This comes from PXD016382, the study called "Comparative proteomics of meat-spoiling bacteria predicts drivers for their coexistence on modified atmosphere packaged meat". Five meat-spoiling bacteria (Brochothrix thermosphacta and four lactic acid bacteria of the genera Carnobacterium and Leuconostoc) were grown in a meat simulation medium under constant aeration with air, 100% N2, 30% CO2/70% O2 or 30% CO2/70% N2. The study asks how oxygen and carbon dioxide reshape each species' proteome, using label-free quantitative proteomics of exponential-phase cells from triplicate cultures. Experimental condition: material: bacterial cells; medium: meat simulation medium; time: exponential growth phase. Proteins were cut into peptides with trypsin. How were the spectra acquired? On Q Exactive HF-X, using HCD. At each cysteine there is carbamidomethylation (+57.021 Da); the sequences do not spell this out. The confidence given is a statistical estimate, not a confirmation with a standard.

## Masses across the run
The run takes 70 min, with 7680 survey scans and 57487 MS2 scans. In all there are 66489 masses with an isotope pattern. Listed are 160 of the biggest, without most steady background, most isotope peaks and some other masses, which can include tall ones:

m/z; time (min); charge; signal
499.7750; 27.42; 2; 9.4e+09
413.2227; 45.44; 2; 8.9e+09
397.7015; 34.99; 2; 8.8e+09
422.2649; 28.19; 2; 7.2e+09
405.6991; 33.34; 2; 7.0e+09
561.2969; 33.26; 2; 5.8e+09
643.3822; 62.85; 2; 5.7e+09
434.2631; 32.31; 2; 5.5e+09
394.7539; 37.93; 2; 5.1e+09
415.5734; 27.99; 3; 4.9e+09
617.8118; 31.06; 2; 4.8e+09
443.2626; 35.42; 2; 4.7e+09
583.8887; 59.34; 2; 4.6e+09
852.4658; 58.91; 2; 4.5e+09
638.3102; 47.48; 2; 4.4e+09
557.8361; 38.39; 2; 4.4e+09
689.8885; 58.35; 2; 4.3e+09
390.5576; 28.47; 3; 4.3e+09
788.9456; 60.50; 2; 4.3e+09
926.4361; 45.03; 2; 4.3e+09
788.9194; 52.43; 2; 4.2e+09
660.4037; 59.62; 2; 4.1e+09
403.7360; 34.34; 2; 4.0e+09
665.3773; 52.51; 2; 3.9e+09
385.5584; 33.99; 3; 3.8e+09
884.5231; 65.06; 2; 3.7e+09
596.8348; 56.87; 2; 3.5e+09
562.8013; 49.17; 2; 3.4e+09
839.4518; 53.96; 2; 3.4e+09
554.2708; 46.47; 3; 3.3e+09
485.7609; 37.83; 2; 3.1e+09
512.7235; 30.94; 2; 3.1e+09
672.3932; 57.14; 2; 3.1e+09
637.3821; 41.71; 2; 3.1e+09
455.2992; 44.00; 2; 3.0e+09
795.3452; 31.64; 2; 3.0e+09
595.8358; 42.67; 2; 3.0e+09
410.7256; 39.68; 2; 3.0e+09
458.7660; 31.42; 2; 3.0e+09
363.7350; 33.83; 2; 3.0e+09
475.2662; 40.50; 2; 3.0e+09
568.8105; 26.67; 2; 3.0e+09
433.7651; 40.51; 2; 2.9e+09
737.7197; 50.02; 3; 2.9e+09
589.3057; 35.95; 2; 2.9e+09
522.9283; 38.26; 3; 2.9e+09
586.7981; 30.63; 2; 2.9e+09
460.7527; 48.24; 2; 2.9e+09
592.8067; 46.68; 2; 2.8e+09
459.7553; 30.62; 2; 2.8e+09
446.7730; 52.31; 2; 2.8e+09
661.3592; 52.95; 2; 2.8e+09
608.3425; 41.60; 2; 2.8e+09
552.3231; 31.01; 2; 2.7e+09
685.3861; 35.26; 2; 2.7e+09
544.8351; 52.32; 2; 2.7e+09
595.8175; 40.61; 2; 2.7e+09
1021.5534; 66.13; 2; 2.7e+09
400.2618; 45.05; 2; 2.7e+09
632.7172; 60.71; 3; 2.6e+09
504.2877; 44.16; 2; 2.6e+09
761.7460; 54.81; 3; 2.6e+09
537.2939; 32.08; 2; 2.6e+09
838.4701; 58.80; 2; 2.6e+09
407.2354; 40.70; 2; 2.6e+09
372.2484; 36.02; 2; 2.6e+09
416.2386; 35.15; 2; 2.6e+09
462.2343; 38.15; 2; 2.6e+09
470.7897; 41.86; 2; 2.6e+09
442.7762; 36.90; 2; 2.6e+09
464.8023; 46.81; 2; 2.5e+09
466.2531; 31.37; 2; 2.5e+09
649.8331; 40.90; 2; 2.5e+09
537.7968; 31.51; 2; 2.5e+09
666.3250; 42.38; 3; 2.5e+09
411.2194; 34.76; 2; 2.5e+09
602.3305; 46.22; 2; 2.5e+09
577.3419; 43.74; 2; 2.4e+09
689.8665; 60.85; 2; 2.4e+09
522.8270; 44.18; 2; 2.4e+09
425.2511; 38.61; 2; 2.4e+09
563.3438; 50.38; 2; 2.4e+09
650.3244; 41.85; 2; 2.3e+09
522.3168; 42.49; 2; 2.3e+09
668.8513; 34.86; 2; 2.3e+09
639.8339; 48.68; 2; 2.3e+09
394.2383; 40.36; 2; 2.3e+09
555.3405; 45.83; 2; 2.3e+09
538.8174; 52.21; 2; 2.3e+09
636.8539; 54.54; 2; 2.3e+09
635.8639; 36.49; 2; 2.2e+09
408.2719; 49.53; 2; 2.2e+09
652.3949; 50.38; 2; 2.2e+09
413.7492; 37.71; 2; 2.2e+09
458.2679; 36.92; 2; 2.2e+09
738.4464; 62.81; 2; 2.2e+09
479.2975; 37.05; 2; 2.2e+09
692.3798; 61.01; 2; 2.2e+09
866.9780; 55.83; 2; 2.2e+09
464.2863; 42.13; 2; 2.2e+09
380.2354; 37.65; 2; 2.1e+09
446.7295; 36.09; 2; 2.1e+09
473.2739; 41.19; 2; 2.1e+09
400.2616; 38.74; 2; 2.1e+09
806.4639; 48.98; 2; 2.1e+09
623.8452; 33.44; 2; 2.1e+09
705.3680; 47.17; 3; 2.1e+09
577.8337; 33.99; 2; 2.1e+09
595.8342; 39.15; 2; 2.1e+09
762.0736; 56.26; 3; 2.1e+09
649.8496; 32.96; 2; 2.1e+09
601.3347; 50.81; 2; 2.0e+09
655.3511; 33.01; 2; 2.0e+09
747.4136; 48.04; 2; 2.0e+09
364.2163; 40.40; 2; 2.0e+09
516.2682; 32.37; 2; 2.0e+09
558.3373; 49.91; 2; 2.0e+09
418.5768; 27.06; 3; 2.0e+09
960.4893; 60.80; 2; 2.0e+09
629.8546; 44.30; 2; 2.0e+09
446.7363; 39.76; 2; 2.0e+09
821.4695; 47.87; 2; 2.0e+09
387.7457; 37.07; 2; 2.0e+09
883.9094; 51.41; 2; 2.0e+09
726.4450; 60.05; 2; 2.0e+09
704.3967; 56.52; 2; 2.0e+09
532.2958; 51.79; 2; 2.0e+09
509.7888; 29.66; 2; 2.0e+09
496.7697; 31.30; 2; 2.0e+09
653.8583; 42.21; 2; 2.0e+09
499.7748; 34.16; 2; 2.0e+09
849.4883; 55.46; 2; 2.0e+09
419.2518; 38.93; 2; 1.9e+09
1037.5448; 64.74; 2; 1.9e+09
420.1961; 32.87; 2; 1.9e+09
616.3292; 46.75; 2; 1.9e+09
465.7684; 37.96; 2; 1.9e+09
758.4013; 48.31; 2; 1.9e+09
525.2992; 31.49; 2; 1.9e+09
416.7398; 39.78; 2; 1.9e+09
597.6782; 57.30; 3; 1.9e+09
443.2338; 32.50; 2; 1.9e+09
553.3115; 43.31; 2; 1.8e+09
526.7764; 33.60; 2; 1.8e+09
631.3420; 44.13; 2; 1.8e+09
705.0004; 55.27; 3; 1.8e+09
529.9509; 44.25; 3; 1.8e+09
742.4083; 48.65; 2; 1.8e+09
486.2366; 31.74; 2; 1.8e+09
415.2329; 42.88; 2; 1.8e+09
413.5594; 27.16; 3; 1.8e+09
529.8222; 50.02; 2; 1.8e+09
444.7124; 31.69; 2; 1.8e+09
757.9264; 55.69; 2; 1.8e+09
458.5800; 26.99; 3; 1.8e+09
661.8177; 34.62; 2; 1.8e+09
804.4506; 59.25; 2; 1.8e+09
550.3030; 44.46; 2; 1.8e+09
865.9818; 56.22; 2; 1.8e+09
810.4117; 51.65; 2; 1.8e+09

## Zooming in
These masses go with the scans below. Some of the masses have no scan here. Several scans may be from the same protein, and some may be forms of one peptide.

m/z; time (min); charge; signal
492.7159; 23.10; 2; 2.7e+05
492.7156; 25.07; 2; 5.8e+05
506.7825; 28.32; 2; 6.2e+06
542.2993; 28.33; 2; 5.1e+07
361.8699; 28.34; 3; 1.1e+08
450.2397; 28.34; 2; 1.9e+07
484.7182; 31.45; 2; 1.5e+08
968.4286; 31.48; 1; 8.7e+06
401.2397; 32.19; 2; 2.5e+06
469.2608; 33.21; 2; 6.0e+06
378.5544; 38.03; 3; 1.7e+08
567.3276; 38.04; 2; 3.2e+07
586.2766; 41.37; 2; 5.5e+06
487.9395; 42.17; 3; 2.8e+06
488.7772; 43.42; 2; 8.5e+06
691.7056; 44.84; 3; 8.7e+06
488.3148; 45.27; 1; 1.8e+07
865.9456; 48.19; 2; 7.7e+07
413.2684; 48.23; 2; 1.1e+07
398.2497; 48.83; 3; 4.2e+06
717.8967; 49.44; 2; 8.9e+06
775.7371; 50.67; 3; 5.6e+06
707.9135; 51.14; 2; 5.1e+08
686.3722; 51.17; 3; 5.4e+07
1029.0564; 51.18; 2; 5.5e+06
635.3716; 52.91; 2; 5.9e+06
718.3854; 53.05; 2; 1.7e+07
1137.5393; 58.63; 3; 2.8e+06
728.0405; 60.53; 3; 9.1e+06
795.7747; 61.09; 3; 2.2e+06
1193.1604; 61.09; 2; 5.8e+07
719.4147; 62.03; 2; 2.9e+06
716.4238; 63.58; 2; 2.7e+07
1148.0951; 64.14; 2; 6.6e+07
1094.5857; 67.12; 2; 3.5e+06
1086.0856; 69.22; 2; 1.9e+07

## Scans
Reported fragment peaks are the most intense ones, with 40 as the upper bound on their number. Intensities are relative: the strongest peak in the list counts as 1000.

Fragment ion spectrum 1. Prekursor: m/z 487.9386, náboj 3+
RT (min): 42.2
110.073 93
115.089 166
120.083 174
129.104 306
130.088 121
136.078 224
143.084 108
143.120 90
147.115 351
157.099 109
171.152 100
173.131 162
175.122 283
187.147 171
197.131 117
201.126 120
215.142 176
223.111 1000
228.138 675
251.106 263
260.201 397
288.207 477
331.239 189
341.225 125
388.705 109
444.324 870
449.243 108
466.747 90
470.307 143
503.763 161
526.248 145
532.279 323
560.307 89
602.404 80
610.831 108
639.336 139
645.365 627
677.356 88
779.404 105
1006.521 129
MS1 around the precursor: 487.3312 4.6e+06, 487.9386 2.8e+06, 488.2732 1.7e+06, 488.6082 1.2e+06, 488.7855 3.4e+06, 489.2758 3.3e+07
Best candidate: AAVTITEVIDHHR
ID confidence: secure
Annotation:
m/z 110.073: immonium H
m/z 115.089: a(2)
m/z 143.084: b(2)
m/z 175.122: y(1)
m/z 449.243: y(3)
m/z 503.763: y(8)++
m/z 560.307: y(9)++
m/z 610.831: y(10)++
m/z 677.356: y(5)
m/z 1006.521: y(8)

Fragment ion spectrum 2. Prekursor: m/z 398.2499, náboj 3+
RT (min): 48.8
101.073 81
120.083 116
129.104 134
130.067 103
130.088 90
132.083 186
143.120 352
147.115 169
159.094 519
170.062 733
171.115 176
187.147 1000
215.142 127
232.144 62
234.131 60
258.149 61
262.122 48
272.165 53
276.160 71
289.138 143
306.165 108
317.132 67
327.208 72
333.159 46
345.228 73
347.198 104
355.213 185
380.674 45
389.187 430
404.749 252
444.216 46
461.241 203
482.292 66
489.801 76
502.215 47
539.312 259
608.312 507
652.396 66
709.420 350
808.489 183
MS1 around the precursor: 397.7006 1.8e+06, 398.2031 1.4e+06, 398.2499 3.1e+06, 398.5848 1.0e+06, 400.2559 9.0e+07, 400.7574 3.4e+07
Best candidate: TLGIVGLGHIGR
ID confidence: secure
Annotation:
m/z 187.147: a(2)
m/z 215.142: b(2)
m/z 232.144: y(2)
m/z 272.165: b(3)
m/z 327.208: GIVG internal
m/z 345.228: y(3)
m/z 355.213: y(7)++
m/z 404.749: y(8)++
m/z 482.292: y(4)
m/z 489.801: y(10)++
m/z 539.312: y(5)
m/z 652.396: y(6)
m/z 709.420: y(7)
m/z 808.489: y(8)

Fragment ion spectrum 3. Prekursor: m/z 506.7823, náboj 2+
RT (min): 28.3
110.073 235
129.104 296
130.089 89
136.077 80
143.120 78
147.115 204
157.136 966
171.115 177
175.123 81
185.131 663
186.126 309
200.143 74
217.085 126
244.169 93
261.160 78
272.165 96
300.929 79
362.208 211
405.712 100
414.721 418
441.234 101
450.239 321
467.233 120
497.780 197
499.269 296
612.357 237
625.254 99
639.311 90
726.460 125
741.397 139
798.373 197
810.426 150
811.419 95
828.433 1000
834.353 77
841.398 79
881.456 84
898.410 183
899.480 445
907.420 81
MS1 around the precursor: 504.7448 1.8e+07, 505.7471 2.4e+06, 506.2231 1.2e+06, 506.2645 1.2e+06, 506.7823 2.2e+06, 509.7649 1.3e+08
Best candidate: LASELHTNK
ID confidence: secure
Annotation:
m/z 110.073: immonium H
m/z 129.104: y(1)-H2O
m/z 130.089: y(1)-NH3
m/z 147.115: y(1)
m/z 157.136: a(2)
m/z 185.131: b(2)
m/z 217.085: SE internal
m/z 244.169: a(3)
m/z 261.160: y(2)
m/z 272.165: b(3)
m/z 362.208: y(3)
m/z 405.712: y(7)-H2O++
m/z 414.721: y(7)++
m/z 441.234: y(8)-H2O++
m/z 450.239: y(8)++
m/z 467.233: SELH internal
m/z 497.780: precursor-H2O++
m/z 499.269: y(4)
m/z 612.357: y(5)
m/z 741.397: y(6)
m/z 810.426: y(7)-H2O
m/z 828.433: y(7)
m/z 881.456: y(8)-H2O
m/z 899.480: y(8)

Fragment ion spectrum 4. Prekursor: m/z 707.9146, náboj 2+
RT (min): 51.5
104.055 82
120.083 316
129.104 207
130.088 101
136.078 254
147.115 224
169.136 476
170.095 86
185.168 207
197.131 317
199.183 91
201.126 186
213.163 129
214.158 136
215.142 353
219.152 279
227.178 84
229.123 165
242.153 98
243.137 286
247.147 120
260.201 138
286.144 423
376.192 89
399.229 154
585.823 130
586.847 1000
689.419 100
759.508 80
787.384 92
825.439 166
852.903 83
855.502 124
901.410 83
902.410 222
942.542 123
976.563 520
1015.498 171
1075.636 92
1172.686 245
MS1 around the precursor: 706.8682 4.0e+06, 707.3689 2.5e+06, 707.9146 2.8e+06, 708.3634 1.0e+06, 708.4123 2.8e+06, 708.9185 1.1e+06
Best candidate: IEPVGCTATIILK
ID confidence: secure
Annotation:
m/z 129.104: y(1)-H2O
m/z 130.088: y(1)-NH3
m/z 147.115: y(1)
m/z 215.142: a(2)
m/z 243.137: b(2)
m/z 260.201: y(2)
m/z 586.847: y(11)++
m/z 759.508: y(7)
m/z 976.563: y(9)
m/z 1075.636: y(10)
m/z 1172.686: y(11)

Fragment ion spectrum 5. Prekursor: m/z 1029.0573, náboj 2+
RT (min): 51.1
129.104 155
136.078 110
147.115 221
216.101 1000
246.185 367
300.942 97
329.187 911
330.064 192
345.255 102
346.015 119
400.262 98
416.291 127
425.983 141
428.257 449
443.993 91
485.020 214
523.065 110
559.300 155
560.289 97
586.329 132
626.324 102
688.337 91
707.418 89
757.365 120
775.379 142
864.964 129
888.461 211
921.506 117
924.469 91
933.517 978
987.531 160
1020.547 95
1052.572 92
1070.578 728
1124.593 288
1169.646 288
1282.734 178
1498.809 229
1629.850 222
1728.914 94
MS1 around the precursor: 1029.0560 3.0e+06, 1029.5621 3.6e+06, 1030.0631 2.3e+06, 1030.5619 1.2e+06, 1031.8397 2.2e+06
Best candidate: SQIVMSELVHPEYQAVVK
ID confidence: secure
Annotation:
m/z 129.104: y(1)-H2O
m/z 136.078: immonium Y
m/z 147.115: y(1)
m/z 216.101: b(2)
m/z 246.185: y(2)
m/z 329.187: b(3)
m/z 345.255: y(3)
m/z 400.262: a(4)
m/z 416.291: y(4)
m/z 428.257: b(4)
m/z 559.300: b(5)
m/z 688.337: PEYQAV internal
m/z 707.418: y(6)
m/z 757.365: b(7)-H2O
m/z 775.379: b(7)
m/z 864.964: y(15)++
m/z 888.461: b(8)
m/z 921.506: y(16)++
m/z 933.517: y(8)
m/z 987.531: b(9)
m/z 1020.547: precursor-NH3++
m/z 1052.572: y(9)-H2O
m/z 1070.578: y(9)
m/z 1124.593: b(10)
m/z 1169.646: y(10)
m/z 1282.734: y(11)
m/z 1498.809: y(13)
m/z 1629.850: y(14)
m/z 1728.914: y(15)

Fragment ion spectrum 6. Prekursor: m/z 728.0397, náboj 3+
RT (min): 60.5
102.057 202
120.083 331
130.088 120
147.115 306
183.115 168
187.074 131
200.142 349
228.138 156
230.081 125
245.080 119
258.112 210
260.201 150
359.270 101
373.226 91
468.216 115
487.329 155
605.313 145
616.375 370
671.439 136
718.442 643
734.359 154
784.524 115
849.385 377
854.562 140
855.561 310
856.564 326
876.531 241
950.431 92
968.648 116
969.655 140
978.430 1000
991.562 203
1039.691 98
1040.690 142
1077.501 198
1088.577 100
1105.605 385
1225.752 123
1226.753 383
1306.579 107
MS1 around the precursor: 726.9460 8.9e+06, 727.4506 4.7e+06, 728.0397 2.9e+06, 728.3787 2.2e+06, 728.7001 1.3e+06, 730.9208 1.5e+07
Best candidate: LRGYDEDEVNDFLEQVIK
ID confidence: secure
Annotation:
m/z 102.057: immonium E
m/z 120.083: immonium F
m/z 130.088: y(1)-NH3
m/z 147.115: y(1)
m/z 200.142: QV-CO internal
m/z 228.138: QV internal
m/z 230.081: ND internal
m/z 245.080: DE internal
m/z 258.112: EQ internal
m/z 260.201: y(2)
m/z 359.270: y(3)
m/z 487.329: y(4)
m/z 605.313: b(5)
m/z 616.375: y(5)
m/z 734.359: b(6)
m/z 849.385: b(7)
m/z 876.531: y(7)
m/z 950.431: a(8)
m/z 978.430: b(8)
m/z 991.562: y(8)
m/z 1077.501: b(9)
m/z 1088.577: y(9)-NH3
m/z 1105.605: y(9)
m/z 1306.579: b(11)

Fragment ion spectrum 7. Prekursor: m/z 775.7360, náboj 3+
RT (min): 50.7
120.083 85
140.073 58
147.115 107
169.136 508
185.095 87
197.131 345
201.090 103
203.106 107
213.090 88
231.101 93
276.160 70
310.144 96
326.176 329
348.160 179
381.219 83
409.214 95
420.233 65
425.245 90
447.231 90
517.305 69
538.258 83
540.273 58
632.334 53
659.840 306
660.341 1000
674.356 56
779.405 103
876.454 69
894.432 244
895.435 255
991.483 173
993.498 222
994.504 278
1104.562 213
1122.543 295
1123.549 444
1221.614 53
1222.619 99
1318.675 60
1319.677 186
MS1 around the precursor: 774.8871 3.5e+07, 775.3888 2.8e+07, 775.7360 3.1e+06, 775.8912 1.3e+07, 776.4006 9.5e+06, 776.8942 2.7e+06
Best candidate: ILPHLGASTIEAEENCAVMAAK
ID confidence: uncertain
Annotation:
m/z 147.115: y(1)
m/z 420.233: y(4)
m/z 779.405: b(15)-H2O++
m/z 895.435: b(17)-NH3++

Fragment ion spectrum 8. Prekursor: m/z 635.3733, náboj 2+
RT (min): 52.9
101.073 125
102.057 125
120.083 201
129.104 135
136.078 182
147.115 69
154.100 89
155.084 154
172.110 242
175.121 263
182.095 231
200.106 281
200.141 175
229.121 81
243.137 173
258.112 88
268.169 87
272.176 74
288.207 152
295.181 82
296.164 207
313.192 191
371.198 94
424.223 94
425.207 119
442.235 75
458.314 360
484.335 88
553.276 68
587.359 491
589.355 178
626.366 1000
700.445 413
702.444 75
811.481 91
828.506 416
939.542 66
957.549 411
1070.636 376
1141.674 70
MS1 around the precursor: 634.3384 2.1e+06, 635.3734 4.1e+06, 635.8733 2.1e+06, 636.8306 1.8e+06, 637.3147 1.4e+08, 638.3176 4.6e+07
Best candidate: QALEQIEGIIR
ID confidence: secure
Annotation:
m/z 101.073: a(1)
m/z 102.057: immonium E
m/z 172.110: a(2)
m/z 175.121: y(1)
m/z 182.095: b(2)-H2O
m/z 200.106: b(2)
m/z 243.137: LE internal
m/z 258.112: EQ internal
m/z 288.207: y(2)
m/z 295.181: b(3)-H2O
m/z 296.164: b(3)-NH3
m/z 313.192: b(3)
m/z 371.198: LEQ internal
m/z 424.223: b(4)-H2O
m/z 425.207: b(4)-NH3
m/z 442.235: b(4)
m/z 458.314: y(4)
m/z 587.359: y(5)
m/z 626.366: precursor-H2O++
m/z 700.445: y(6)
m/z 811.481: y(7)-NH3
m/z 828.506: y(7)
m/z 939.542: y(8)-H2O
m/z 957.549: y(8)
m/z 1070.636: y(9)
m/z 1141.674: y(10)

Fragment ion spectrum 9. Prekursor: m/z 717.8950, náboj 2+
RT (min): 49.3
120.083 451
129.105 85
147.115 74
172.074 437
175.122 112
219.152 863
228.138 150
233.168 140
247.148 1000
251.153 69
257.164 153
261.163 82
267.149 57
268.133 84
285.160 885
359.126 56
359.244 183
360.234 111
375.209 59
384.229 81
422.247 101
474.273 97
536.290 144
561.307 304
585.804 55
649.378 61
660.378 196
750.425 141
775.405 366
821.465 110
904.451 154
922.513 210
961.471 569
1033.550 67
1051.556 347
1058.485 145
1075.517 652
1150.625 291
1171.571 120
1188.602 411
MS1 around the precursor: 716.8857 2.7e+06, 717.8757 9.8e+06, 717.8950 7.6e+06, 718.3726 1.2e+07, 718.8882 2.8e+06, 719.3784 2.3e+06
Best candidate: NGLVETATLNFQK
ID confidence: secure
Annotation:
m/z 120.083: immonium F
m/z 129.105: y(1)-H2O
m/z 147.115: y(1)
m/z 172.074: b(2)
m/z 257.164: a(3)
m/z 267.149: b(3)-H2O
m/z 268.133: b(3)-NH3
m/z 285.160: b(3)
m/z 375.209: LNF internal
m/z 384.229: b(4)
m/z 422.247: y(3)
m/z 536.290: y(4)
m/z 649.378: y(5)
m/z 750.425: y(6)
m/z 821.465: y(7)
m/z 922.513: y(8)
m/z 1033.550: y(9)-H2O
m/z 1051.556: y(9)
m/z 1150.625: y(10)
Probable co-eluting peptide: VFLNGEDVSDAIR [z=2] - y(1) 175.122, b(2) 247.148, y(3) 359.244, b(3) 360.234, y(4) 474.273, y(5) 561.307, y(6) 660.378, y(7) 775.405, y(8) 904.451, b(9) 961.471, y(10) 1075.517, y(11) 1188.602

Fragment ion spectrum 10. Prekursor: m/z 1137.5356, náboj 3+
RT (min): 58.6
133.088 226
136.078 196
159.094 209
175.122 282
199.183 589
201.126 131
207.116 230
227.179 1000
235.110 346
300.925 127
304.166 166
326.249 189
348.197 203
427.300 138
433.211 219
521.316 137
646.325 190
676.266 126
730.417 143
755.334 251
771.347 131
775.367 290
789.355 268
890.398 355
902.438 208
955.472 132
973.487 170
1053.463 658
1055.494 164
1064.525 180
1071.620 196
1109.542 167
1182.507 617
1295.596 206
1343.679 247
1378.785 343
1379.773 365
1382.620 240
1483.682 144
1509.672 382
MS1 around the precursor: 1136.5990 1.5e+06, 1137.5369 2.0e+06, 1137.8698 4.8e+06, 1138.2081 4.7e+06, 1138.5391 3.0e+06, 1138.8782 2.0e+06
Best candidate: LLVTTQLDM(ox)LEHEDWSTSLEYDENVEER
ID confidence: probable
Annotation:
m/z 136.078: immonium Y
m/z 159.094: immonium W
m/z 175.122: y(1)
m/z 199.183: a(2)
m/z 201.126: VT internal
m/z 227.179: b(2)
m/z 304.166: y(2)
m/z 326.249: b(3)
m/z 427.300: b(4)
m/z 433.211: y(3)
m/z 646.325: y(5)
m/z 775.367: y(6)
m/z 890.398: y(7)
m/z 955.472: b(16)-H2O++
m/z 1053.463: y(8)
m/z 1182.507: y(9)
m/z 1295.596: y(10)
m/z 1382.620: y(11)
m/z 1483.682: y(12)

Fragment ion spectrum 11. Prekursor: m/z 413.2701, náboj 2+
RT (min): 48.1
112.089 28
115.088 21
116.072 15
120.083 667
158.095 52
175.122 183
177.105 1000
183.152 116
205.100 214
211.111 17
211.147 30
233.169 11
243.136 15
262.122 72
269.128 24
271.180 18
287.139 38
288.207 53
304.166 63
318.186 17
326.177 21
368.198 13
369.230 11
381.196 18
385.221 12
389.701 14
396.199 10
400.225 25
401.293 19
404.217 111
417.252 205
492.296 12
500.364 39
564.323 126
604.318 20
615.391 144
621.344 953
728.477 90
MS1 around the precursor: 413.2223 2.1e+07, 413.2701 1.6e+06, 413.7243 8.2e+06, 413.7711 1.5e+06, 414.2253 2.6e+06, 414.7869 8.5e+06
Best candidate: PLDVLIR
ID confidence: secure
Annotation:
m/z 112.089: immonium R-NH3
m/z 158.095: y(1)-NH3
m/z 175.122: y(1)
m/z 183.152: a(2)
m/z 211.147: b(2)
m/z 271.180: y(2)-NH3
m/z 288.207: y(2)
m/z 326.177: b(3)
m/z 401.293: y(3)
m/z 500.364: y(4)
m/z 615.391: y(5)
m/z 728.477: y(6)

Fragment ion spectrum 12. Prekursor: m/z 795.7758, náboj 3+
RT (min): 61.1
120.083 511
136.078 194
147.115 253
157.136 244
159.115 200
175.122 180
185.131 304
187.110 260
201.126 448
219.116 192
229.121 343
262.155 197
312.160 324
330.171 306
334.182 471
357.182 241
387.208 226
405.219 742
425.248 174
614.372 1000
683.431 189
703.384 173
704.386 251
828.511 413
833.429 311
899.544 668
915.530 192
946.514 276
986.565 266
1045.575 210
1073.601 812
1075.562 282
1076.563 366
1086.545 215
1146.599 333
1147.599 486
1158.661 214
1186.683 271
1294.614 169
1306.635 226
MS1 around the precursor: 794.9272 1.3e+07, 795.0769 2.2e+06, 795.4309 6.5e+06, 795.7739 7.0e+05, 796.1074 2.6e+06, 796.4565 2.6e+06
Best candidate: VEQAYDVQLVNNLATLPGVVSR
ID confidence: probable
Annotation:
m/z 136.078: immonium Y
m/z 175.122: y(1)
m/z 201.126: a(2)
m/z 229.121: b(2)
m/z 262.155: y(2)
m/z 357.182: b(3)
m/z 614.372: y(6)
m/z 828.511: y(8)
m/z 899.544: y(9)
Probable co-eluting peptide: SVFAISAEINELAVK [z=2] - y(1) 147.115, b(2) 187.110, b(3) 334.182, b(4) 405.219, y(8) 915.530, y(9) 986.565, y(10) 1073.601, y(11) 1186.683

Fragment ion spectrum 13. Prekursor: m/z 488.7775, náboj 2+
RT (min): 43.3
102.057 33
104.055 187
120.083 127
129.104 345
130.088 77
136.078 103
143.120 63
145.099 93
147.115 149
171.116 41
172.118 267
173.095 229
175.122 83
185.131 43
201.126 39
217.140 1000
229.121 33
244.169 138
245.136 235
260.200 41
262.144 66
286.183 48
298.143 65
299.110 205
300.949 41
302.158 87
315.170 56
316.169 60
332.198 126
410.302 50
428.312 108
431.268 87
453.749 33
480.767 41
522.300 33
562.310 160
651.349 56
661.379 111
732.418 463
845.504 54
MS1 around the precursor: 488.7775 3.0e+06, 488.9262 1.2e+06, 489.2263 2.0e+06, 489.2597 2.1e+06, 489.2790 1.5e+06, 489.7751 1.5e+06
Best candidate: MIAVMVNAK
ID confidence: secure
Annotation:
m/z 104.055: immonium M
m/z 129.104: y(1)-H2O
m/z 130.088: y(1)-NH3
m/z 143.120: AV-CO internal
m/z 147.115: y(1)
m/z 171.116: AV internal
m/z 185.131: IA internal
m/z 201.126: y(2)-NH3
m/z 217.140: a(2)
m/z 245.136: b(2)
m/z 302.158: AVM internal
m/z 315.170: y(3)-NH3
m/z 332.198: y(3)
m/z 431.268: y(4)
m/z 562.310: y(5)
m/z 661.379: y(6)
m/z 732.418: y(7)
m/z 845.504: y(8)

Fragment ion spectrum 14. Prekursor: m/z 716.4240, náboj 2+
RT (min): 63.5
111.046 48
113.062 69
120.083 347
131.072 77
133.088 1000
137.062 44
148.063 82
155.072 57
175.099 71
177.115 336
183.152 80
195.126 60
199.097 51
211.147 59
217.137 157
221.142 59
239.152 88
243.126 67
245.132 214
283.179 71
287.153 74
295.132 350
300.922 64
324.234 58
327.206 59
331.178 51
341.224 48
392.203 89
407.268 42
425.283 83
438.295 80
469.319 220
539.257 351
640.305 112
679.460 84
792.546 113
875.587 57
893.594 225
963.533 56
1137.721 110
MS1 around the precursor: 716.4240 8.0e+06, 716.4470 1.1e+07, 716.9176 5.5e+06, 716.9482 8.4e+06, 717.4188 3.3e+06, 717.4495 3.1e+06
Best candidate: KQIVPIITPFFE
ID confidence: secure
Annotation:
m/z 120.083: immonium F
m/z 148.063: y(1)
m/z 183.152: PI-CO internal
m/z 211.147: PI internal
m/z 217.137: PF-CO internal
m/z 239.152: b(2)-H2O
m/z 245.132: PF internal
m/z 295.132: y(2)
m/z 324.234: PII internal
m/z 341.224: QIV internal
m/z 392.203: PFF internal
m/z 425.283: PIIT internal
m/z 438.295: b(8)-H2O++
m/z 469.319: b(4)
m/z 539.257: y(4)
m/z 640.305: y(5)
m/z 679.460: b(6)
m/z 792.546: b(7)
m/z 875.587: b(8)-H2O
m/z 893.594: b(8)
m/z 963.533: y(8)
m/z 1137.721: b(10)

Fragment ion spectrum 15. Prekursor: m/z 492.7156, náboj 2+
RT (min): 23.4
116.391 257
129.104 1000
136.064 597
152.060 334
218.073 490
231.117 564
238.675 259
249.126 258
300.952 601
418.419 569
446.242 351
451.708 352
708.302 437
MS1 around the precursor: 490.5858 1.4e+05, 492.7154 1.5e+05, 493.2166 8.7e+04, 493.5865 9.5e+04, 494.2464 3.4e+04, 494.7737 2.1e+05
Best candidate: EFDM(ox)GNQK
ID confidence: probable
Annotation:
m/z 249.126: a(2)
m/z 446.242: y(4)
m/z 708.302: y(6)

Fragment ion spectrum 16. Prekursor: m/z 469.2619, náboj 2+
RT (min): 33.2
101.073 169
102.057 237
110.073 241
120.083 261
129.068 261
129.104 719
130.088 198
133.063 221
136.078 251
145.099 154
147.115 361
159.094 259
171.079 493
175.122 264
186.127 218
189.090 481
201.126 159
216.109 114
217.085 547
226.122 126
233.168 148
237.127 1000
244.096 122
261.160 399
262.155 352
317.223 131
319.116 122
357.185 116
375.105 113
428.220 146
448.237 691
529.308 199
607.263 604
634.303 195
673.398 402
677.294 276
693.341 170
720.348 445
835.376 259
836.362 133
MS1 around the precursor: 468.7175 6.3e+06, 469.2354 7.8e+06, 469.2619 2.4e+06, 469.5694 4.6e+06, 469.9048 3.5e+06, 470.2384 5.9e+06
Best candidate: TYNEIAVK
ID confidence: probable
Annotation:
m/z 130.088: y(1)-NH3
m/z 136.078: immonium Y
m/z 147.115: y(1)
m/z 237.127: a(2)
m/z 317.223: y(3)
m/z 673.398: y(6)

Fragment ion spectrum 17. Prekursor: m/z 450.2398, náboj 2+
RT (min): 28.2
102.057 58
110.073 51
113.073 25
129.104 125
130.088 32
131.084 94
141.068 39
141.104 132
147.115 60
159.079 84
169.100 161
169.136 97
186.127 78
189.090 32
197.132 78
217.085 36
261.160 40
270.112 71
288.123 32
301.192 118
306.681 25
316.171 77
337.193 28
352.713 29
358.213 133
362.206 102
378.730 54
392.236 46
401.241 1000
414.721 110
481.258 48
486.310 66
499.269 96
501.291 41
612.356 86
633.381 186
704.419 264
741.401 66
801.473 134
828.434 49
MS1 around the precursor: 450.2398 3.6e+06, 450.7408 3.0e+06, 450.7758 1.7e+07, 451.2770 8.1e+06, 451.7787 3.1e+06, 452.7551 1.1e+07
Against scan 3, the neutral mass is about 113.09 Da lighter. The two peak together, so the shorter may have broken off the longer in the ion source. Shared peaks include that scan's y(1), y(2), y(3), y(4), y(5), y(6), y(7) and y(7)++. Moved by the same mass: scan 3's b(3) to 159.079 (b(2) here).
Best candidate: ASELHTNK
ID confidence: secure
Annotation:
m/z 102.057: immonium E
m/z 110.073: immonium H
m/z 129.104: y(1)-H2O
m/z 130.088: y(1)-NH3
m/z 131.084: a(2)
m/z 141.068: b(2)-H2O
m/z 147.115: y(1)
m/z 159.079: b(2)
m/z 261.160: y(2)
m/z 270.112: b(3)-H2O
m/z 288.123: b(3)
m/z 306.681: y(5)++
m/z 362.206: y(3)
m/z 414.721: y(7)++
m/z 481.258: y(4)-H2O
m/z 499.269: y(4)
m/z 612.356: y(5)
m/z 741.401: y(6)
m/z 828.434: y(7)

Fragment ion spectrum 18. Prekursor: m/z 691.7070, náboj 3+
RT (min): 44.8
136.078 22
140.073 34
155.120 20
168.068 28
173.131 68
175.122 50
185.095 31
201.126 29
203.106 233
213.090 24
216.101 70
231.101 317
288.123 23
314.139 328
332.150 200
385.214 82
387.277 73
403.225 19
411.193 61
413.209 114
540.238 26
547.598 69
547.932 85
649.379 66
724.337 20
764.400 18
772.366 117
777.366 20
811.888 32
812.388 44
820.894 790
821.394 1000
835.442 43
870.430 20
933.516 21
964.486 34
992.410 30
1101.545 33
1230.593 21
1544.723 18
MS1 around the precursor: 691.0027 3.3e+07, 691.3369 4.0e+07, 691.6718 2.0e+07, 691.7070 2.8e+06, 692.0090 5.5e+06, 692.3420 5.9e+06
Best candidate: SQIVM(ox)SELVHPEYQAVVK
ID confidence: uncertain
Annotation:
m/z 136.078: immonium Y
m/z 173.131: y(3)++
m/z 216.101: b(2)
m/z 820.894: b(14)-NH3++
m/z 821.394: b(14)-NH3++ M+1
m/z 933.516: y(8)

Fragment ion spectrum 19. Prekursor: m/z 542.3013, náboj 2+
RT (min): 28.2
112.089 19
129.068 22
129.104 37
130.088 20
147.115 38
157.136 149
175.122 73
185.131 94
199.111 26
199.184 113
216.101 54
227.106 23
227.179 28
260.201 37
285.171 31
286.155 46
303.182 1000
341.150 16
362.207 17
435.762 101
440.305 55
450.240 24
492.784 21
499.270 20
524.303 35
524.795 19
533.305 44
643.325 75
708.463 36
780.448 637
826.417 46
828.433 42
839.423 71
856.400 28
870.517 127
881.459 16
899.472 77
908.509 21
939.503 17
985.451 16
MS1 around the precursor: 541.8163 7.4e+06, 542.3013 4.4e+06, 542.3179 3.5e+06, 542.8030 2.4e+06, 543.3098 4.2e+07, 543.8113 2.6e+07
Compared with scan 3, the neutral mass is about 71.04 Da heavier. The two peak together, so the shorter may have broken off the longer in the ion source. Recurring here: that scan's y(1), y(3), y(4), y(7), y(8) and y(8)++.
Best candidate: ALASELHTNK
ID confidence: probable
Annotation:
m/z 129.104: y(1)-H2O
m/z 130.088: y(1)-NH3
m/z 147.115: y(1)
m/z 157.136: a(2)
m/z 185.131: b(2)
m/z 362.207: y(3)
m/z 450.240: y(8)++
m/z 499.270: y(4)
m/z 828.433: y(7)
m/z 881.459: y(8)-H2O
m/z 899.472: y(8)

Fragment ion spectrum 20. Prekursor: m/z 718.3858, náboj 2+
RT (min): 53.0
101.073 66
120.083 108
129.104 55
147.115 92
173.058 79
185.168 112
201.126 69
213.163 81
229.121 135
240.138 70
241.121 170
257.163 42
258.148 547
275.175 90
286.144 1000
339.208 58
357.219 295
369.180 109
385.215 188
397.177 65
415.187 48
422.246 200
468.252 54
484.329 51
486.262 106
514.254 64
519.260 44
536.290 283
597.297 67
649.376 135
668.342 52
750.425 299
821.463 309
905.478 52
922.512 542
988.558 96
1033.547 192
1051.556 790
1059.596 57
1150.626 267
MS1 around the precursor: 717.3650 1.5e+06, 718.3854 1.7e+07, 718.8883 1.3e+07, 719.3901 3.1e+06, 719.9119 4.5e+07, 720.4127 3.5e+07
Relative to scan 9, the neutral mass is about 0.98 Da heavier. Shared peaks include scan 9's y(3), y(4), y(5), y(6), y(7), y(8), y(9) and y(10). Shifted by that mass: that scan's b(2) to 173.058, b(3) to 286.144, b(4) to 385.215.
Best candidate: N(deam)GLVETATLNFQK
ID confidence: secure
Annotation:
m/z 101.073: immonium Q
m/z 120.083: immonium F
m/z 129.104: y(1)-H2O
m/z 147.115: y(1)
m/z 173.058: b(2)
m/z 185.168: LV-CO internal
m/z 201.126: VE-CO internal
m/z 213.163: LV internal
m/z 229.121: VE internal
m/z 257.163: y(2)-H2O
m/z 258.148: a(3)
m/z 275.175: y(2)
m/z 286.144: b(3)
m/z 357.219: a(4)
m/z 385.215: b(4)
m/z 422.246: y(3)
m/z 486.262: a(5)
m/z 514.254: b(5)
m/z 519.260: y(4)-NH3
m/z 536.290: y(4)
m/z 597.297: b(6)-H2O
m/z 649.376: y(5)
m/z 750.425: y(6)
m/z 821.463: y(7)
m/z 905.478: y(8)-NH3
m/z 922.512: y(8)
m/z 1033.547: y(9)-H2O
m/z 1051.556: y(9)
m/z 1150.626: y(10)

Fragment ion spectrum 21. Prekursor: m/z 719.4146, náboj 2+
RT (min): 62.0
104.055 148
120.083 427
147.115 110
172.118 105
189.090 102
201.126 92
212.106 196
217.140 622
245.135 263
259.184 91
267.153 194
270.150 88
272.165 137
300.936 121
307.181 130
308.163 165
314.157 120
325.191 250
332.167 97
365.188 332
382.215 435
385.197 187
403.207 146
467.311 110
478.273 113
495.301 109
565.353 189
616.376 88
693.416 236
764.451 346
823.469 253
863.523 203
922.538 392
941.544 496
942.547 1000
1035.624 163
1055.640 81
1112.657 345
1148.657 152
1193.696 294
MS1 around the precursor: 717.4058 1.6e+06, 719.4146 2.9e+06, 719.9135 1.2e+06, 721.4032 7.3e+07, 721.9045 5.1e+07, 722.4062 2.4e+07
Best candidate: MLSAIVSDTLLFK
ID confidence: secure
Annotation:
m/z 104.055: immonium M
m/z 120.083: immonium F
m/z 147.115: y(1)
m/z 217.140: a(2)
m/z 245.135: b(2)
m/z 272.165: LSA internal
m/z 314.157: b(3)-H2O
m/z 332.167: b(3)
m/z 385.197: b(4)-H2O
m/z 403.207: b(4)
m/z 823.469: y(7)
m/z 922.538: y(8)
m/z 1035.624: y(9)
m/z 1193.696: y(11)

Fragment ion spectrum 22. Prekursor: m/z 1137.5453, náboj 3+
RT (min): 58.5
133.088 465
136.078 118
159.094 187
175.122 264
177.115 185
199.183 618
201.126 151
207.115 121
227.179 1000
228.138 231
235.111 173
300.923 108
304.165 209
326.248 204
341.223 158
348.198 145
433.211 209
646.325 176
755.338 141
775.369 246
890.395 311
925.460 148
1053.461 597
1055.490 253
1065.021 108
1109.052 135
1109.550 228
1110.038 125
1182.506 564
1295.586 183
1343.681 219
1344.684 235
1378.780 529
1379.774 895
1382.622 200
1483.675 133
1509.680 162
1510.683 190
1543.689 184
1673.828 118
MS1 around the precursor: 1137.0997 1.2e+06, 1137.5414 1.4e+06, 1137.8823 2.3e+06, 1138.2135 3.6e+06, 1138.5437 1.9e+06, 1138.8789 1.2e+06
Same precursor as scan 10 and at about the same time. Shared peaks include that scan's y(5), y(6), y(7), y(8), y(9), y(10), y(11) and y(12).
Best candidate: LLVTTQLDM(ox)LEHEDWSTSLEYDENVEER
ID confidence: probable
Annotation:
m/z 136.078: immonium Y
m/z 159.094: immonium W
m/z 175.122: y(1)
m/z 199.183: a(2)
m/z 201.126: VT internal
m/z 227.179: b(2)
m/z 304.165: y(2)
m/z 326.248: b(3)
m/z 433.211: y(3)
m/z 646.325: y(5)
m/z 775.369: y(6)
m/z 890.395: y(7)
m/z 1053.461: y(8)
m/z 1182.506: y(9)
m/z 1295.586: y(10)
m/z 1382.622: y(11)
m/z 1483.675: y(12)

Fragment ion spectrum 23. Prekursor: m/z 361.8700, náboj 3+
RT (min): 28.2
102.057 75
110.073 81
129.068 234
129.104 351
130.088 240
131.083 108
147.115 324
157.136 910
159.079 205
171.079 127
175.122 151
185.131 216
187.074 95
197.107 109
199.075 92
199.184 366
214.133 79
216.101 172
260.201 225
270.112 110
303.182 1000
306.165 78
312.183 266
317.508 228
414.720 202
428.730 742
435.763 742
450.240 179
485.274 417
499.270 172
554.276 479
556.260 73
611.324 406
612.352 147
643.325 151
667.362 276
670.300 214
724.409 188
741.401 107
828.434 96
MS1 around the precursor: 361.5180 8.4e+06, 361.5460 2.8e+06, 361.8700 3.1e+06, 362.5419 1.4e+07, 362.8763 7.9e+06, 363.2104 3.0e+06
The same neutral mass as scan 19, in a different charge state and at about the same time. Shared peaks include that scan's b(2), y(1), y(4), y(7) and y(8)++.
Best candidate: ALASELHTNK
ID confidence: secure
Annotation:
m/z 102.057: immonium E
m/z 110.073: immonium H
m/z 129.104: y(1)-H2O
m/z 130.088: y(1)-NH3
m/z 131.083: y(2)++
m/z 147.115: y(1)
m/z 157.136: a(2)
m/z 185.131: b(2)
m/z 414.720: y(7)++
m/z 450.240: y(8)++
m/z 499.270: y(4)
m/z 612.352: y(5)
m/z 741.401: y(6)
m/z 828.434: y(7)

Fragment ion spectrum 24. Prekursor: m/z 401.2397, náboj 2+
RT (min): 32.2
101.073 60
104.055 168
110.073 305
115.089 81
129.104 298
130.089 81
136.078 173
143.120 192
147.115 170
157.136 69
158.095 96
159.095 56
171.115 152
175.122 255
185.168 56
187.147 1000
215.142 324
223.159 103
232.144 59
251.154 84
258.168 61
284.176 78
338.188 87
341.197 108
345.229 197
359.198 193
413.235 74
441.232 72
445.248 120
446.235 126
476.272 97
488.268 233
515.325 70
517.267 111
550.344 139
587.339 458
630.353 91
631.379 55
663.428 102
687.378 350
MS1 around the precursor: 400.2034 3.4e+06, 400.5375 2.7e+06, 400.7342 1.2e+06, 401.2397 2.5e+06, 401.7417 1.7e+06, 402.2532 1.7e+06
Best candidate: TLVFGHK
ID confidence: secure
Annotation:
m/z 110.073: immonium H
m/z 129.104: y(1)-H2O
m/z 130.089: y(1)-NH3
m/z 147.115: y(1)
m/z 187.147: a(2)
m/z 215.142: b(2)
m/z 284.176: y(2)
m/z 341.197: y(3)
m/z 441.232: VFGH internal
m/z 488.268: y(4)
m/z 587.339: y(5)

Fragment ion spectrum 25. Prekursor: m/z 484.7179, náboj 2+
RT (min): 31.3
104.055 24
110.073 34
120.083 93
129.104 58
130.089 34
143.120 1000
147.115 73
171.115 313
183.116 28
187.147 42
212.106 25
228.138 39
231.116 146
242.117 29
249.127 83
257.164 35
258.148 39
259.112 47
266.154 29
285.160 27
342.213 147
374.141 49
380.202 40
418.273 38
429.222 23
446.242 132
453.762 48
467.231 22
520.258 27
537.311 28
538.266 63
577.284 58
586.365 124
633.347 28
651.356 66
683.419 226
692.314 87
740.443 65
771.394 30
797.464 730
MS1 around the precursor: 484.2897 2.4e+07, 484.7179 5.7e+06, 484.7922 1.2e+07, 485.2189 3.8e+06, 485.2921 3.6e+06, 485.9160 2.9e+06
Best candidate: EFDMGNQK
ID confidence: secure
Annotation:
m/z 104.055: immonium M
m/z 120.083: immonium F
m/z 130.089: y(1)-NH3
m/z 147.115: y(1)
m/z 249.127: a(2)
m/z 258.148: y(2)-NH3
m/z 259.112: b(2)-H2O
m/z 374.141: b(3)-H2O
m/z 446.242: y(4)
m/z 577.284: y(5)
m/z 692.314: y(6)

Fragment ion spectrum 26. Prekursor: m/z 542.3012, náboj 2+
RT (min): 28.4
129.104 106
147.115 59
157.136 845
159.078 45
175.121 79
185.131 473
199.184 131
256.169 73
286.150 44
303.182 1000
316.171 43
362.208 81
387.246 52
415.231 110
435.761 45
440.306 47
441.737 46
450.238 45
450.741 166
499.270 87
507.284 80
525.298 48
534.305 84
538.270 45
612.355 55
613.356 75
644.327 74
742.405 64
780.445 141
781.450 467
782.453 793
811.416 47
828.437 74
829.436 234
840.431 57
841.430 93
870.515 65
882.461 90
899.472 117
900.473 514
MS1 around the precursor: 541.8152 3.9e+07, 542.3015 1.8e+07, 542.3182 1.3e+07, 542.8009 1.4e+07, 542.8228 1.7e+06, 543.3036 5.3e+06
Same precursor as scan 19 and at about the same time. Shared peaks include that scan's b(2), y(1), y(3), y(4), y(7), y(8) and y(8)++.
Best candidate: ALASELHTNK
ID confidence: secure
Annotation:
m/z 129.104: y(1)-H2O
m/z 147.115: y(1)
m/z 157.136: a(2)
m/z 185.131: b(2)
m/z 256.169: b(3)
m/z 362.208: y(3)
m/z 450.238: y(8)++
m/z 499.270: y(4)
m/z 612.355: y(5)
m/z 828.437: y(7)
m/z 899.472: y(8)

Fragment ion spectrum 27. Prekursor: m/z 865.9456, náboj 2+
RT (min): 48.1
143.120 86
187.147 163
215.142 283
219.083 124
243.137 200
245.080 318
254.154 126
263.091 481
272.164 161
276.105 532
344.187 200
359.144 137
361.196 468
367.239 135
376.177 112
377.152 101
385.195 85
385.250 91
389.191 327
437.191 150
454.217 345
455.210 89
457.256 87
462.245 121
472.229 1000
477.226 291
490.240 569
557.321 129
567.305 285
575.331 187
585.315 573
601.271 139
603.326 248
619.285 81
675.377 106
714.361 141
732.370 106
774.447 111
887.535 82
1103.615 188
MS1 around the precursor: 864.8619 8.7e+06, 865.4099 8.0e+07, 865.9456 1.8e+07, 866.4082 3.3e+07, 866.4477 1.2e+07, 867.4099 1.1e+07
Best candidate: EAQNNASEIVNEALTK
ID confidence: probable
Annotation:
m/z 675.377: y(6)
m/z 774.447: y(7)
m/z 887.535: y(8)
m/z 1103.615: y(10)

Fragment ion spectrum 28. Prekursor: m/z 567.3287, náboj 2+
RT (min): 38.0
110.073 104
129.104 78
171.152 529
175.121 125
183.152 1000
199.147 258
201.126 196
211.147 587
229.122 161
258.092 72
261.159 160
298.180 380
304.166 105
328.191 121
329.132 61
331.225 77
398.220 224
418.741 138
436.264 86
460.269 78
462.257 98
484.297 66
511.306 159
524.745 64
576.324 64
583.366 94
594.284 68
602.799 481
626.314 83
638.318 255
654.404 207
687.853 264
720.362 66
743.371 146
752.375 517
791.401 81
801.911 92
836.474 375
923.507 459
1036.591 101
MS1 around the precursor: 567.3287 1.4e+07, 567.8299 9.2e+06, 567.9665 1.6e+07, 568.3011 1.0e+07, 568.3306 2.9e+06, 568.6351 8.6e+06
Best candidate: PLSPLDIHNK
ID confidence: secure
Annotation:
m/z 110.073: immonium H
m/z 129.104: y(1)-H2O
m/z 183.152: a(2)
m/z 201.126: LS internal
m/z 211.147: b(2)
m/z 229.122: LD internal
m/z 261.159: y(2)
m/z 298.180: b(3)
m/z 398.220: y(3)
m/z 418.741: y(7)++
m/z 462.257: y(8)++
m/z 511.306: y(4)
m/z 576.324: PLDIH internal
m/z 836.474: y(7)
m/z 923.507: y(8)
m/z 1036.591: y(9)

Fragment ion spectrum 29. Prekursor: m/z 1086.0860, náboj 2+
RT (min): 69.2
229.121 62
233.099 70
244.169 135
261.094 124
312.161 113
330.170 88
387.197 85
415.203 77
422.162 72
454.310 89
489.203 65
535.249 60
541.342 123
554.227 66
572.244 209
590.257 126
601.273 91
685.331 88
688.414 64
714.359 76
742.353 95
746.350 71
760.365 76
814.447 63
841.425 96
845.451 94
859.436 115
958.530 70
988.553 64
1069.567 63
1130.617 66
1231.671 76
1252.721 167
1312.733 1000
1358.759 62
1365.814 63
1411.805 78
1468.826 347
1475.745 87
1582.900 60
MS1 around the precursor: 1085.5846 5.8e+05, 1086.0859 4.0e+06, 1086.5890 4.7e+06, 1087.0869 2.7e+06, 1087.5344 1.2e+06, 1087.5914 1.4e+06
Best candidate: EMLDTIGVPDVEALFSPIPK
ID confidence: secure
Annotation:
m/z 229.121: LD internal
m/z 233.099: a(2)
m/z 244.169: y(2)
m/z 261.094: b(2)
m/z 312.161: VPD internal
m/z 330.170: LDT internal
m/z 454.310: y(4)
m/z 541.342: y(5)
m/z 572.244: b(5)-H2O
m/z 590.257: b(5)
m/z 685.331: b(6)-H2O
m/z 688.414: y(6)
m/z 742.353: b(7)-H2O
m/z 760.365: b(7)
m/z 841.425: b(8)-H2O
m/z 859.436: b(8)
m/z 1312.733: y(12)
m/z 1411.805: y(13)
m/z 1468.826: y(14)

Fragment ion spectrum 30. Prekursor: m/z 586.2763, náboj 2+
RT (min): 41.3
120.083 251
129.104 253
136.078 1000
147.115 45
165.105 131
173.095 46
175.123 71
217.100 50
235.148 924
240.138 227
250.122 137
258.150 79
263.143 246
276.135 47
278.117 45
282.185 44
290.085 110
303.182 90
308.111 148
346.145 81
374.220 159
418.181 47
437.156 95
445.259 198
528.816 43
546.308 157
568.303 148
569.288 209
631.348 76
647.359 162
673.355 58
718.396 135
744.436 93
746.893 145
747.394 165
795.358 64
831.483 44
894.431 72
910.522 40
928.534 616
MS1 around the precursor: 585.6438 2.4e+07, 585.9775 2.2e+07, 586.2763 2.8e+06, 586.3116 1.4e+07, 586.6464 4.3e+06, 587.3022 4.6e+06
Best candidate: NYVADFADEK
ID confidence: probable
Annotation:
m/z 120.083: immonium F
m/z 136.078: immonium Y
m/z 147.115: y(1)
m/z 250.122: a(2)
m/z 258.150: y(2)-H2O
m/z 278.117: b(2)
m/z 795.358: y(7)
m/z 894.431: y(8)

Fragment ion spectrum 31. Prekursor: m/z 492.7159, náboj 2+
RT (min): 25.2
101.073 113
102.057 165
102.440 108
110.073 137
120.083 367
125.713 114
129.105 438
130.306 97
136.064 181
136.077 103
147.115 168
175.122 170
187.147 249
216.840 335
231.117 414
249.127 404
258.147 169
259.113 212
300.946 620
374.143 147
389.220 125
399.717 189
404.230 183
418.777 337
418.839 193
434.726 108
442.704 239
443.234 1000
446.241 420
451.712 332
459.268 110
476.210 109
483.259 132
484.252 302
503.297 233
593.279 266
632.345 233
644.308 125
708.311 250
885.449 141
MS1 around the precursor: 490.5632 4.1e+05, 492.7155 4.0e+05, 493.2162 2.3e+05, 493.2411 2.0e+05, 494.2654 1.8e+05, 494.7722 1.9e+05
Compared with scan 25, this peptide measures about 16.00 Da heavier. The peaks in common include scan 25's y(1) and y(4). Shifted by that mass: that scan's y(5) to 593.279, y(6) to 708.311.
Best candidate: EFDM(ox)GNQK
ID confidence: secure
Annotation:
m/z 101.073: immonium Q
m/z 102.057: a(1)
m/z 120.083: immonium F
m/z 129.105: y(1)-H2O
m/z 147.115: y(1)
m/z 249.127: a(2)
m/z 258.147: y(2)-NH3
m/z 259.113: b(2)-H2O
m/z 374.143: b(3)-H2O
m/z 389.220: y(3)
m/z 446.241: y(4)
m/z 593.279: y(5)
m/z 644.308: y(6)-CH4SO
m/z 708.311: y(6)

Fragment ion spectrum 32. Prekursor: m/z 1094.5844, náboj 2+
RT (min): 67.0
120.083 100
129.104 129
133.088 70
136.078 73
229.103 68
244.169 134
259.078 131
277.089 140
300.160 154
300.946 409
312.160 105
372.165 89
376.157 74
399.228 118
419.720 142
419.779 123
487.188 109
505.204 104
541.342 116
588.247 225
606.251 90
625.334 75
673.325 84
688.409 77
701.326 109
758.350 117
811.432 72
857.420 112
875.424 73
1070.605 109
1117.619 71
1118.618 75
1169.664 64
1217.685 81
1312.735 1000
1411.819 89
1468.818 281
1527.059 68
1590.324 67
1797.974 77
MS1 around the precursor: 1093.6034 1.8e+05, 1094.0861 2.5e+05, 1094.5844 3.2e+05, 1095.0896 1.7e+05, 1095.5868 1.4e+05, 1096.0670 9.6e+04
Best candidate: EM(ox)LDTIGVPDVEALFSPIPK isolated at M+1
ID confidence: probable
Annotation:
m/z 120.083: immonium F
m/z 129.104: y(1)-H2O
m/z 244.169: y(2)
m/z 259.078: b(2)-H2O
m/z 277.089: b(2)
m/z 300.160: VEA internal
m/z 312.160: VPD internal
m/z 372.165: b(3)-H2O
m/z 376.157: M(ox)LD internal
m/z 487.188: b(4)-H2O
m/z 505.204: b(4)
m/z 541.342: y(5)
m/z 588.247: b(5)-H2O
m/z 606.251: b(5)
m/z 688.409: y(6)
m/z 701.326: b(6)-H2O
m/z 758.350: b(7)-H2O
m/z 811.432: b(8)-CH4SO
m/z 857.420: b(8)-H2O
m/z 875.424: b(8)
m/z 1312.735: y(12)
m/z 1411.819: y(13)
m/z 1468.818: y(14)
m/z 1797.974: y(17)

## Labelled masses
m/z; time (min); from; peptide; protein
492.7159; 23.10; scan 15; EFDM(ox)GNQK; inorganic diphosphatase (A0A1D2K153)
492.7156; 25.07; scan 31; EFDM(ox)GNQK; inorganic diphosphatase (A0A1D2K153)
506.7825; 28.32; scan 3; LASELHTNK; Septum formation initiator (A0A1D2KQ02)
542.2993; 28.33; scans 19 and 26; ALASELHTNK; Septum formation initiator (A0A1D2KQ02)
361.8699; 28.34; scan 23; ALASELHTNK; Septum formation initiator (A0A1D2KQ02)
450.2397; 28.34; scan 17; ASELHTNK; Septum formation initiator (A0A1D2KQ02)
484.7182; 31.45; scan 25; EFDMGNQK; inorganic diphosphatase (A0A1D2K153)
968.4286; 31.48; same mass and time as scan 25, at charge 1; EFDMGNQK; inorganic diphosphatase (A0A1D2K153)
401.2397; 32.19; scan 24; TLVFGHK; inorganic diphosphatase (A0A1D2K153)
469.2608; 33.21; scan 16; TYNEIAVK; D-3-phosphoglycerate dehydrogenase (A0A2X0RND6)
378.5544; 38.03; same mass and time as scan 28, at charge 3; PLSPLDIHNK; Septum formation initiator (A0A1D2KQ02)
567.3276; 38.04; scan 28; PLSPLDIHNK; Septum formation initiator (A0A1D2KQ02)
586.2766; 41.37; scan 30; NYVADFADEK; D-3-phosphoglycerate dehydrogenase (A0A2X0RND6)
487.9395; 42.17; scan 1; AAVTITEVIDHHR; inorganic diphosphatase (A0A1D2K153)
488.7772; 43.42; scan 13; MIAVMVNAK; fni
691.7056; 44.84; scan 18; SQIVM(ox)SELVHPEYQAVVK (uncertain); gcvPA, if the peptide is right
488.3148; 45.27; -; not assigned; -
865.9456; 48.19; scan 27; EAQNNASEIVNEALTK; Septum formation initiator (A0A1D2KQ02)
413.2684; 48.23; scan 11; PLDVLIR; inorganic diphosphatase (A0A1D2K153)
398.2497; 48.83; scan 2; TLGIVGLGHIGR; D-3-phosphoglycerate dehydrogenase (A0A2X0RND6)
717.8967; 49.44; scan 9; NGLVETATLNFQK; gcvPA
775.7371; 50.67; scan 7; ILPHLGASTIEAEENCAVMAAK (uncertain); D-3-phosphoglycerate dehydrogenase (A0A2X0RND6), if the peptide is right
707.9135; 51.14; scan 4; IEPVGCTATIILK; inorganic diphosphatase (A0A1D2K153)
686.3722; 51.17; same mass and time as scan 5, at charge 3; SQIVMSELVHPEYQAVVK; gcvPA
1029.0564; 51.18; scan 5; SQIVMSELVHPEYQAVVK; gcvPA
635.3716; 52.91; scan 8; QALEQIEGIIR; D-3-phosphoglycerate dehydrogenase (A0A2X0RND6)
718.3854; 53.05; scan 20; N(deam)GLVETATLNFQK; gcvPA
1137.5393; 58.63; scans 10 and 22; LLVTTQLDM(ox)LEHEDWSTSLEYDENVEER; Septum formation initiator (A0A1D2KQ02)
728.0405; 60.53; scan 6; LRGYDEDEVNDFLEQVIK; Septum formation initiator (A0A1D2KQ02)
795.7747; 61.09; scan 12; VEQAYDVQLVNNLATLPGVVSR; inorganic diphosphatase (A0A1D2K153)
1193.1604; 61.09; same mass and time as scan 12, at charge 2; VEQAYDVQLVNNLATLPGVVSR; inorganic diphosphatase (A0A1D2K153)
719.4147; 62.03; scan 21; MLSAIVSDTLLFK; inorganic diphosphatase (A0A1D2K153)
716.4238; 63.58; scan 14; KQIVPIITPFFE; inorganic diphosphatase (A0A1D2K153)
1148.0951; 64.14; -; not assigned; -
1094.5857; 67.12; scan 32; EM(ox)LDTIGVPDVEALFSPIPK isolated at M+1; gcvPA
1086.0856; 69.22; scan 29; EMLDTIGVPDVEALFSPIPK; gcvPA

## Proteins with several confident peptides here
- Scans 1, 4, 11, 12, 14, 15, 21, 24, 25 and 31: 8 peptides of inorganic diphosphatase (CNY62_07405, A0A1D2K153). These scans cover residues 4-10, 87-99, 113-125, 142-154, 206-213, 224-230, 274-295 and 297-308 of its 308 residues.
- Scans 2, 8, 16 and 30: 4 peptides of D-3-phosphoglycerate dehydrogenase (BTBSAS_20202, A0A2X0RND6). These scans cover residues 9-16, 139-150, 251-260 and 377-387 of its 395 residues. Scan 7 may belong here too.
- Scans 3, 6, 10, 17, 19, 22, 23, 26, 27 and 28: 7 peptides of Septum formation initiator (CNY62_02145, A0A1D2KQ02). These scans cover residues 2-11, 17-34, 45-54, 95-110 and 134-161 of its 200 residues.
- Scans 5, 9, 20, 29 and 32: 3 peptides of Probable glycine dehydrogenase (decarboxylating) subunit 1 (gcvPA, A0A1D2LBI4). These scans cover residues 16-35, 157-174 and 350-362 of its 448 residues. Scan 18 may belong here too.